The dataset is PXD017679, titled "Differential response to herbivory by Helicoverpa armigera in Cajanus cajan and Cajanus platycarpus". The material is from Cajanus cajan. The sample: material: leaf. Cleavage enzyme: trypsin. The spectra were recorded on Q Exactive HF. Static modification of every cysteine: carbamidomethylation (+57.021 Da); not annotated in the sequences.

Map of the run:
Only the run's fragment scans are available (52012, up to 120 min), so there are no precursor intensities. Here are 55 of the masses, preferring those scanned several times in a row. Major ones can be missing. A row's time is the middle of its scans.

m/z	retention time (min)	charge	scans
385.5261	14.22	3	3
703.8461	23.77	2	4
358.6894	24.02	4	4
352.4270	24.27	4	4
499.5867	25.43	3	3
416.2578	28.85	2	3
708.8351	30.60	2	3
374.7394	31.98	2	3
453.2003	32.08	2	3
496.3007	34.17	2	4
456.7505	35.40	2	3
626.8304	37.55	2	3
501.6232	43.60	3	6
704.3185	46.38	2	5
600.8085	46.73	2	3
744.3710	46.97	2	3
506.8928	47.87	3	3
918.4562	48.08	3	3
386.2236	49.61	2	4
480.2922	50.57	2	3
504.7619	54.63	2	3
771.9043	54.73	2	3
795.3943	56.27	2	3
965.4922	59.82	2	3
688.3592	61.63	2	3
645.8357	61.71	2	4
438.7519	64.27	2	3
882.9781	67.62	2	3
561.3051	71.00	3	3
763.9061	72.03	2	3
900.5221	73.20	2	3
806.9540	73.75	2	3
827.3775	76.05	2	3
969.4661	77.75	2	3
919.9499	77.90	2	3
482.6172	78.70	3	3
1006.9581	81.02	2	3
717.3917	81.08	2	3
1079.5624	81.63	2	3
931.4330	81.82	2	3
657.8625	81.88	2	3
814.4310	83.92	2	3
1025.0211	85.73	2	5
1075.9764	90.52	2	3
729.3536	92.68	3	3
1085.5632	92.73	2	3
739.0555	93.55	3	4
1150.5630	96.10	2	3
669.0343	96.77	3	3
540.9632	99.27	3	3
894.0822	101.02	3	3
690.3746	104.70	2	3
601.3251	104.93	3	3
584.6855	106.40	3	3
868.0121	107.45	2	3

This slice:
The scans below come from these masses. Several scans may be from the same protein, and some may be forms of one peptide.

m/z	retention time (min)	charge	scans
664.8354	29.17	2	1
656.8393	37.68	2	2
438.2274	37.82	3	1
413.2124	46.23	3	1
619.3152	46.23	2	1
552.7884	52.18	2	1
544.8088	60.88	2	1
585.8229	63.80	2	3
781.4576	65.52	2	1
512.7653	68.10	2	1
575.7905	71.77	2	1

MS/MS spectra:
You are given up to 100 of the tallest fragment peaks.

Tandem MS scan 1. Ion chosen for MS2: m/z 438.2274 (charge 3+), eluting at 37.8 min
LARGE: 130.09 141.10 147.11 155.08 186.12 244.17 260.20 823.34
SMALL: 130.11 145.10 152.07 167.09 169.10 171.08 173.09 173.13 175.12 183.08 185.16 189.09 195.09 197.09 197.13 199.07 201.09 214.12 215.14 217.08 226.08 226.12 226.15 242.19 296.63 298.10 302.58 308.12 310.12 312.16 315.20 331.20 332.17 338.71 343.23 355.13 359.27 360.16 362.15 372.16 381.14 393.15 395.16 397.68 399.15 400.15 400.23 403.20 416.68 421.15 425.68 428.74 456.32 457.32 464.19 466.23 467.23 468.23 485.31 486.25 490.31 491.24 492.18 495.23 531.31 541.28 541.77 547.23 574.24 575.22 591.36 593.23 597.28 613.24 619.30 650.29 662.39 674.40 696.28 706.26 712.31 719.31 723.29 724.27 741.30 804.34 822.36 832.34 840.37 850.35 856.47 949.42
Interpretation: NVQDGHATMVIK (0.99)
From: Peptide-N4-(N-acetyl-beta-glucosaminyl)asparagine amidase A (KK1_035809, A0A151RJN9)
Peak annotations: y1-NH3 = 130.09, y1 = 147.11, a2 = 186.12, b2-NH3 = 197.09, b2 = 214.12, y2-H2O = 242.19, y2 = 260.20, internal DGH = 310.12, internal TMV = 332.17, y3 = 359.27, y7++ = 400.23, internal ATMV = 403.20, y8++ = 428.74, y9++ = 486.25, y4 = 490.31, y10-H2O++ = 541.28, y10-NH3++ = 541.77, y5 = 591.36, y6 = 662.39, y8 = 856.47

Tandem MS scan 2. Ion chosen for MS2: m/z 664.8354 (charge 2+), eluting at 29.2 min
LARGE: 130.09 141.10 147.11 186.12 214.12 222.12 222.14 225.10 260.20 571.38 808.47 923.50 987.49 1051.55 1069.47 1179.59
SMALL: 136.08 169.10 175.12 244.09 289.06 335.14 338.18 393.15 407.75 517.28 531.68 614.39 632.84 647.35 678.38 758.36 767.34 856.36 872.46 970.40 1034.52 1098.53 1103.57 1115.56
Against scan 1, this peptide measures about 16.00 Da heavier. The peaks in common include that scan's b2, y1 and y2. Moved by the same mass: scan 1's y6 to 678.38, y8 to 872.46.
Interpretation: NVQDGHATM(ox)VIK (0.99)
From: Peptide-N4-(N-acetyl-beta-glucosaminyl)asparagine amidase A (KK1_035809, A0A151RJN9)
Peak annotations: y1-NH3 = 130.09, y1 = 147.11, a2 = 186.12, b2 = 214.12, internal QD = 244.09, y2 = 260.20, y6-CH4SO = 614.39, precursor-CH4SO++ = 632.84, y6 = 678.38, y8-CH4SO = 808.47, y8 = 872.46, y9-CH4SO = 923.50, b9 = 970.40, y9 = 987.49, y10-CH4SO = 1051.55, b10 = 1069.47, y10-NH3 = 1098.53, y10 = 1115.56

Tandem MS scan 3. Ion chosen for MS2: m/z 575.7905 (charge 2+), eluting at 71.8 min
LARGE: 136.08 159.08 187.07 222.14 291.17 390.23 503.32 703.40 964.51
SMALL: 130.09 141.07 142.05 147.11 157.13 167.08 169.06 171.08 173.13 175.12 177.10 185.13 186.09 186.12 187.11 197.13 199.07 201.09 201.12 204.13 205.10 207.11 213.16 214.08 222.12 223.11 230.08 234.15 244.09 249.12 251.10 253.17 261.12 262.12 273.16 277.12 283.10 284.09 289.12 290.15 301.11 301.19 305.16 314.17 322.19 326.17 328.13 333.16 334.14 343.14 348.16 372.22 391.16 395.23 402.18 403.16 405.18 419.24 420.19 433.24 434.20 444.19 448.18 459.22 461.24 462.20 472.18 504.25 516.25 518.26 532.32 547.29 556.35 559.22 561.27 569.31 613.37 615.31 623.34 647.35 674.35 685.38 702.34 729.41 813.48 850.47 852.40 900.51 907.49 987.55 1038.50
Interpretation: DAGGFEALVSGK (0.99)
From: Plastid lipid-associated protein/fibrillin conserved domain-containing protein (KK1_006598, A0A151U3X7)
Peak annotations: y1-NH3 = 130.09, y1 = 147.11, internal AL-CO = 157.13, a2 = 159.08, b2-H2O = 169.06, internal GF-CO = 177.10, internal AL = 185.13, internal AGG = 186.09, y2-H2O = 186.12, b2 = 187.07, y2-NH3 = 187.11, internal EA = 201.09, y2 = 204.13, internal GF = 205.10, internal LV = 213.16, b3 = 244.09, internal FE-CO = 249.12, internal GGF = 262.12, y3-H2O = 273.16, internal FE = 277.12, b4-H2O = 283.10, y3 = 291.17, b4 = 301.11, internal EAL = 314.17, internal AGGF = 333.16, internal GFE = 334.14, internal FEA = 348.16, y4-H2O = 372.22, y4 = 390.23, internal GGFE = 391.16, internal GFEA = 405.18, b5 = 448.18, internal FEAL = 461.24, y5 = 503.32, y6-H2O = 556.35, b6-H2O = 559.22, y7-H2O = 685.38, y7 = 703.40, y8 = 850.47, y9 = 907.49, y10 = 964.51

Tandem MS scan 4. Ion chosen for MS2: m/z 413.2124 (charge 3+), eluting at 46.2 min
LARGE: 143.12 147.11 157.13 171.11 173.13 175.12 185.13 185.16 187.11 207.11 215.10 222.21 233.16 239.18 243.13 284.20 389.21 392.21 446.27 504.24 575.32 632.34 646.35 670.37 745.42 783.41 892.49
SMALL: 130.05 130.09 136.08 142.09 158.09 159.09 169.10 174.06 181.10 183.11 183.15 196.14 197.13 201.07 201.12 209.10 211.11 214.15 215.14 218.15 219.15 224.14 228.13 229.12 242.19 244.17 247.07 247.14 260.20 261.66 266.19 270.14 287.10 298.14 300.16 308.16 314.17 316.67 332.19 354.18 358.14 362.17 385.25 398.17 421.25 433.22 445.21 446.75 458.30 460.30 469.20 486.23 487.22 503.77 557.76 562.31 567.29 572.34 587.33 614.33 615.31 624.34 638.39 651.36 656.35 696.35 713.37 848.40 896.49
Interpretation: MDVFIKDGNAK (0.99)
From: Plastid lipid-associated protein/fibrillin conserved domain-containing protein (KK1_006598, A0A151U3X7)
Peak annotations: y1-NH3 = 130.09, y1 = 147.11, y2-NH3 = 201.12, y2 = 218.15, b2 = 247.07, internal DGN = 287.10, y6-NH3++ = 308.16, y6++ = 316.67, y3 = 332.19, internal DGNA = 358.14, internal DVF = 362.17, y4 = 389.21, b8-NH3++ = 445.21, y8++ = 446.75, y5-H2O = 486.23, y5-NH3 = 487.22, y5 = 504.24, y6-H2O = 614.33, y6-NH3 = 615.31, y6 = 632.34, y7 = 745.42, y8 = 892.49

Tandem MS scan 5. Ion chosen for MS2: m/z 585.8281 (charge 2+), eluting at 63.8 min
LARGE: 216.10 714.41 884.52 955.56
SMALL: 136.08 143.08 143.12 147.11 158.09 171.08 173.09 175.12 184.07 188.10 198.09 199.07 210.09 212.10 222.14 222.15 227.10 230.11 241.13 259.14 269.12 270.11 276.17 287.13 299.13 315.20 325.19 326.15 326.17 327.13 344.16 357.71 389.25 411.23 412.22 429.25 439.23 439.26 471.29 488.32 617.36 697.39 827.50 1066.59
Interpretation: NTAGIPEVLTR (0.99)
From: Plastid lipid-associated protein/fibrillin conserved domain-containing protein (KK1_006598, A0A151U3X7)
Peak annotations: y1-NH3 = 158.09, internal TA = 173.09, y1 = 175.12, a2 = 188.10, b2-H2O = 198.09, b2-NH3 = 199.07, internal TAG-H2O = 212.10, b2 = 216.10, internal PE = 227.10, internal TAG = 230.11, a3 = 259.14, b3-H2O = 269.12, b3-NH3 = 270.11, y2 = 276.17, b3 = 287.13, b4-H2O = 326.15, internal PEV = 326.17, b4-NH3 = 327.13, b4 = 344.16, y6++ = 357.71, y3 = 389.25, b5-H2O = 439.23, internal IPEV = 439.26, y4-NH3 = 471.29, y4 = 488.32, y5 = 617.36, y6-NH3 = 697.39, y6 = 714.41, y7 = 827.50, y8 = 884.52, y9 = 955.56

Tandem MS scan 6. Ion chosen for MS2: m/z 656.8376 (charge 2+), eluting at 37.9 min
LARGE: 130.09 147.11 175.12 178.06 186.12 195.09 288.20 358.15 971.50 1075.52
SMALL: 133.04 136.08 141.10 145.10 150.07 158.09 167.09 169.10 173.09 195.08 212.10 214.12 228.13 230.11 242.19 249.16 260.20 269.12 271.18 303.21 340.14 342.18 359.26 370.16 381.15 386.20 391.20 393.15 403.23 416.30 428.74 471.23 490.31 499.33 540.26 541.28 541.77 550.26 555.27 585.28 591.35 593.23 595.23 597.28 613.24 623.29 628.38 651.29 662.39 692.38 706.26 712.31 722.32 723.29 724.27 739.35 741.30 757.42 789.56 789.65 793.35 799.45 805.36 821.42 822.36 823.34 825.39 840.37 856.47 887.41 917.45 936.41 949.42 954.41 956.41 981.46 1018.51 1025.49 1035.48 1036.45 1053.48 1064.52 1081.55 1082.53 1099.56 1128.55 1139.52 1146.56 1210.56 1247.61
Same neutral mass as scan 1, at another charge and at about the same time. Recurring here: scan 1's y1, y2, y3, y4, y5, y6, y8 and y8++.
Interpretation: NVQDGHATMVIK (0.99)
From: Peptide-N4-(N-acetyl-beta-glucosaminyl)asparagine amidase A (KK1_035809, A0A151RJN9)
Peak annotations: y1-NH3 = 130.09, y1 = 147.11, a2 = 186.12, b2 = 214.12, y2-H2O = 242.19, y2 = 260.20, b3 = 342.18, y3 = 359.26, internal DGHA = 381.15, y8++ = 428.74, y4 = 490.31, y10-H2O++ = 541.28, y10-NH3++ = 541.77, y5 = 591.35, a6 = 623.29, b6 = 651.29, y6 = 662.39, b7 = 722.32, y7 = 799.45, b8-H2O = 805.36, y8 = 856.47, b9-H2O = 936.41, b9 = 954.41, y9 = 971.50, b10-H2O = 1035.48, b10-NH3 = 1036.45, b10 = 1053.48, y10-H2O = 1081.55, y10-NH3 = 1082.53, y10 = 1099.56
Likely also present: GHYLNATAGTCEEM(ox)IKR/3 at m/z 656.31, with y1 = 175.12, b2 = 195.09, y2 = 303.21, b3 = 358.15, y3 = 416.30, b4 = 471.23, b5 = 585.28, y5 = 692.38, y6 = 821.42, y9 = 1139.52, y10 = 1210.56

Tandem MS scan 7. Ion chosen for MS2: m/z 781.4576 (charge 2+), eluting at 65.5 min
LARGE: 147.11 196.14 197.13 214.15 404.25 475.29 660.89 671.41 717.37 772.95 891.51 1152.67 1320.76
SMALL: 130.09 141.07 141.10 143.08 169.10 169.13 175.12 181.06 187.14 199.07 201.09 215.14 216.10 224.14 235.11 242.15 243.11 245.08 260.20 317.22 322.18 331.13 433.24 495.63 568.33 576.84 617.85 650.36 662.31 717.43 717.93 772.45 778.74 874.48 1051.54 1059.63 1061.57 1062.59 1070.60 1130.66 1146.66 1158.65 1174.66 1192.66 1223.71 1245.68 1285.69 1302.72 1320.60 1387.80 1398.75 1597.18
Interpretation: QLPAPIRDPVASGLK (0.99)
From: Plastid lipid-associated protein/fibrillin conserved domain-containing protein (KK1_006598, A0A151U3X7)
Peak annotations: y1-NH3 = 130.09, internal PA-CO = 141.10, y1 = 147.11, internal PA = 169.10, internal PV-CO = 169.13, internal PV = 197.13, a2 = 214.15, internal ASG = 216.10, b2-H2O = 224.14, b2 = 242.15, y2 = 260.20, y3 = 317.22, b3-NH3 = 322.18, y4 = 404.25, y5 = 475.29, y11-NH3++ = 568.33, y11++ = 576.84, internal PAPIRD = 650.36, y13++ = 660.89, y7 = 671.41, y14++ = 717.43, y14++ 13C = 717.93, precursor-H2O++ = 772.45, precursor-NH3++ = 772.95, b8-NH3 = 874.48, b8 = 891.51, b10-NH3 = 1070.60, y11 = 1152.67, b11 = 1158.65, y12 = 1223.71, b12 = 1245.68, b13-NH3 = 1285.69, b13 = 1302.72, y13 = 1320.76

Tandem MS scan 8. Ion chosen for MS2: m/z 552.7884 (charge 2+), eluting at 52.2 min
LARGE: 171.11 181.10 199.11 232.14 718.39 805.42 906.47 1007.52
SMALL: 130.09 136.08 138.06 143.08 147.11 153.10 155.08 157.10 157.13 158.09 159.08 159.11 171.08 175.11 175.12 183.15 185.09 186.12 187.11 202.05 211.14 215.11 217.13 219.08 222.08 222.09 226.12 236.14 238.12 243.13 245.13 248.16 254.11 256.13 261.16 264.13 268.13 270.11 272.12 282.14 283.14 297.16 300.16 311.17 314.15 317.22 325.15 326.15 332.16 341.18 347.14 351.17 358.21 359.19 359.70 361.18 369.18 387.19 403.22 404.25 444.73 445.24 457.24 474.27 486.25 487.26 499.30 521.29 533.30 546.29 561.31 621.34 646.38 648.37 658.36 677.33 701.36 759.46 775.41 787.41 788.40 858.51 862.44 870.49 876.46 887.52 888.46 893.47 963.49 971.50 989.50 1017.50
Interpretation: PTTSPFLEGR (0.99)
From: Plastid lipid-associated protein/fibrillin conserved domain-containing protein (KK1_006598, A0A151U3X7)
Peak annotations: internal SP-CO = 157.10, y1-NH3 = 158.09, a2 = 171.11, y1 = 175.12, b2-H2O = 181.10, internal SP = 185.09, b2 = 199.11, y2-NH3 = 215.11, internal PF-CO = 217.13, y2 = 232.14, internal LE = 243.13, internal PF = 245.13, internal FL = 261.16, b3-H2O = 282.14, b3 = 300.16, y5++ = 311.17, internal SPF-H2O = 314.15, internal SPF = 332.16, internal PFL = 358.21, a4 = 359.19, y6++ = 359.70, y3 = 361.18, b4-H2O = 369.18, b4 = 387.19, y7++ = 403.22, y8-H2O++ = 444.73, internal SPFL = 445.24, y4-NH3 = 457.24, y4 = 474.27, internal PFLE = 487.26, y5 = 621.34, y6-NH3 = 701.36, y6 = 718.39, y7-H2O = 787.41, y7-NH3 = 788.40, y7 = 805.42, y8-H2O = 888.46, y8 = 906.47, y9-H2O = 989.50, y9 = 1007.52

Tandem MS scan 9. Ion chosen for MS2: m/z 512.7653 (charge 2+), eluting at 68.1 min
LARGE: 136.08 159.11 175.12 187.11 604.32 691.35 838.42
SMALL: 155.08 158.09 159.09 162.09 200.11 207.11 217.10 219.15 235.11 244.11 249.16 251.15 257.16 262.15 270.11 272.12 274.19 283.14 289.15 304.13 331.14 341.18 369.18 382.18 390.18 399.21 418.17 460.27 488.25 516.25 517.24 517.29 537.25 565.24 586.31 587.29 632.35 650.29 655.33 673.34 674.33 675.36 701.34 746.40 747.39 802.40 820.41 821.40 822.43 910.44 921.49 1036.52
Interpretation: SVFSSGWVR (0.99)
From: Peptide-N4-(N-acetyl-beta-glucosaminyl)asparagine amidase A (KK1_035809, A0A151RJN9)
Peak annotations: y1-NH3 = 158.09, immonium W = 159.09, a2 = 159.11, y1 = 175.12, b2 = 187.11, internal FS-CO = 207.11, internal FS-H2O = 217.10, internal FS = 235.11, internal GW = 244.11, y2-NH3 = 257.16, y2 = 274.19, internal SGW = 331.14, internal SSGW = 418.17, y3 = 460.27, y4 = 517.29, y5-H2O = 586.31, y5-NH3 = 587.29, y5 = 604.32, y6-H2O = 673.34, y6-NH3 = 674.33, y6 = 691.35, y7-H2O = 820.41, y7-NH3 = 821.40, y7 = 838.42

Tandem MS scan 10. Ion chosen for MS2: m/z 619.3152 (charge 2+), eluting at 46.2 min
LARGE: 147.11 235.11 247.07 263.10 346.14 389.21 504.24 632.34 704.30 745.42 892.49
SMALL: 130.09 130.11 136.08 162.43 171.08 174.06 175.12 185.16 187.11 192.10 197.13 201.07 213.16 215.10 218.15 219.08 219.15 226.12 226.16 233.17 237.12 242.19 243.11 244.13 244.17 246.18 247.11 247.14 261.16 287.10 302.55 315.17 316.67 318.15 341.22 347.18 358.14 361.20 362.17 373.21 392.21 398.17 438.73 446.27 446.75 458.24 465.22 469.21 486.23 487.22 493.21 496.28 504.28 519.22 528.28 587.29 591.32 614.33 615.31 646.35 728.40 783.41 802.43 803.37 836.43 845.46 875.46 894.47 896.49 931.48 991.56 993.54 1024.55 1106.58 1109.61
Same neutral mass as scan 4, in a different charge state and at about the same time. Recurring here: that scan's y2, y4, y5, y6, y6++, y7, y8 and y8++.
Interpretation: MDVFIKDGNAK (0.99)
From: Plastid lipid-associated protein/fibrillin conserved domain-containing protein (KK1_006598, A0A151U3X7)
Peak annotations: y1-NH3 = 130.09, y1 = 147.11, internal DV-CO = 187.11, internal DV = 215.10, y2 = 218.15, a2 = 219.08, internal VF-CO = 219.15, internal FI-CO = 233.17, internal IK = 242.19, internal GNA = 243.11, internal KD = 244.13, b2 = 247.07, internal VF = 247.14, internal FI = 261.16, internal DGN = 287.10, y3-NH3 = 315.17, y6++ = 316.67, a3 = 318.15, b3 = 346.14, internal DGNA = 358.14, internal DVF = 362.17, y7++ = 373.21, y4 = 389.21, y8++ = 446.75, a4 = 465.22, y5-H2O = 486.23, y5-NH3 = 487.22, b4 = 493.21, y9++ = 496.28, y5 = 504.24, internal FIKD = 504.28, y6-H2O = 614.33, y6-NH3 = 615.31, y6 = 632.34, y7-NH3 = 728.40, y7 = 745.42, y8-NH3 = 875.46, y8 = 892.49, y9 = 991.56, y10 = 1106.58

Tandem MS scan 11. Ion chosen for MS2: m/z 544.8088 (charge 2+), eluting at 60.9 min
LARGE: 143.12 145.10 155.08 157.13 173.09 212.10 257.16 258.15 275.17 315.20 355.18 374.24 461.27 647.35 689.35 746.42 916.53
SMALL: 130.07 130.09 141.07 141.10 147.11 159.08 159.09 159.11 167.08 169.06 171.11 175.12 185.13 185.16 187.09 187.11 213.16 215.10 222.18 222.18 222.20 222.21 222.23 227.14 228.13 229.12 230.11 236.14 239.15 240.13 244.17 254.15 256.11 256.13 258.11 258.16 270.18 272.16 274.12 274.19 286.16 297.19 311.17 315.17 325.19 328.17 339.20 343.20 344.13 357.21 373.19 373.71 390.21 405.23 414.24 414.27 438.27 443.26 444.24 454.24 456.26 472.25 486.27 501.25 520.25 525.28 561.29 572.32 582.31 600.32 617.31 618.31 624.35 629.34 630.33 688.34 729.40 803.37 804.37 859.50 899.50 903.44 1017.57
Interpretation: ATGIVWSVQK (0.99)
From: Peptide-N4-(N-acetyl-beta-glucosaminyl)asparagine amidase A (KK1_035809, A0A151RJN9)
Peak annotations: y1-NH3 = 130.09, internal TG-H2O = 141.07, internal GI-CO = 143.12, a2 = 145.10, y1 = 147.11, b2-H2O = 155.08, internal TG = 159.08, immonium W = 159.09, internal SV-CO = 159.11, internal GI = 171.11, b2 = 173.09, internal IV-CO = 185.16, internal SV = 187.11, b3-H2O = 212.10, internal IV = 213.16, internal VQ = 228.13, b3 = 230.11, internal TGI-H2O = 254.15, internal WS-H2O = 256.11, y2-H2O = 257.16, y2-NH3 = 258.15, internal VW-CO = 258.16, internal GIV = 270.18, internal TGI = 272.16, internal WS = 274.12, y2 = 275.17, internal VW = 286.16, internal SVQ = 315.17, a4 = 315.20, b4-H2O = 325.19, b4 = 343.20, internal VWS-H2O = 355.18, y3-NH3 = 357.21, internal VWS = 373.19, y6++ = 373.71, y3 = 374.24, y4-H2O = 443.26, y4-NH3 = 444.24, internal GIVW = 456.26, y4 = 461.27, internal VWSV = 472.25, internal IVWS = 486.27, internal WSVQ = 501.25, y5-H2O = 629.34, y5-NH3 = 630.33, y5 = 647.35, y6-NH3 = 729.40, y6 = 746.42, y7 = 859.50, y8-NH3 = 899.50, y8 = 916.53, y9 = 1017.57
Likely also present: ALVDAPDMVR/2 at m/z 543.78, with y1 = 175.12, b2 = 185.13, y2 = 274.19, y3 = 405.23, y4 = 520.25, y5 = 617.31, y6 = 688.34, y7 = 803.37

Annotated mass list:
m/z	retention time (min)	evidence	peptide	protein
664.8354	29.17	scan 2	NVQDGHATM(ox)VIK	Peptide-N4-(N-acetyl-beta-glucosaminyl)asparagine amidase A (A0A151RJN9)
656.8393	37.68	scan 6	NVQDGHATMVIK	Peptide-N4-(N-acetyl-beta-glucosaminyl)asparagine amidase A (A0A151RJN9)
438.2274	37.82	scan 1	NVQDGHATMVIK	Peptide-N4-(N-acetyl-beta-glucosaminyl)asparagine amidase A (A0A151RJN9)
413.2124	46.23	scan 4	MDVFIKDGNAK	Plastid lipid-associated protein/fibrillin conserved domain-containing protein (A0A151U3X7)
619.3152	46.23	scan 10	MDVFIKDGNAK	Plastid lipid-associated protein/fibrillin conserved domain-containing protein (A0A151U3X7)
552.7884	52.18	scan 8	PTTSPFLEGR	Plastid lipid-associated protein/fibrillin conserved domain-containing protein (A0A151U3X7)
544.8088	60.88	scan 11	ATGIVWSVQK	Peptide-N4-(N-acetyl-beta-glucosaminyl)asparagine amidase A (A0A151RJN9)
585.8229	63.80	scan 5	NTAGIPEVLTR	Plastid lipid-associated protein/fibrillin conserved domain-containing protein (A0A151U3X7)
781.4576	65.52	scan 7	QLPAPIRDPVASGLK	Plastid lipid-associated protein/fibrillin conserved domain-containing protein (A0A151U3X7)
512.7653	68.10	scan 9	SVFSSGWVR	Peptide-N4-(N-acetyl-beta-glucosaminyl)asparagine amidase A (A0A151RJN9)
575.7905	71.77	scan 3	DAGGFEALVSGK	Plastid lipid-associated protein/fibrillin conserved domain-containing protein (A0A151U3X7)

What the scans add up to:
- Scans 1, 2, 6, 9 and 11: 3 peptides of Peptide-N4-(N-acetyl-beta-glucosaminyl)asparagine amidase A (KK1_035809, A0A151RJN9). These scans cover residues 127-136, 402-410 and 513-524 of its 587 residues.
- Scans 3, 4, 5, 7, 8 and 10: 5 peptides of Plastid lipid-associated protein/fibrillin conserved domain-containing protein (KK1_006598, A0A151U3X7). These scans cover residues 81-92, 117-126, 159-169, 234-248 and 273-283 of its 300 residues.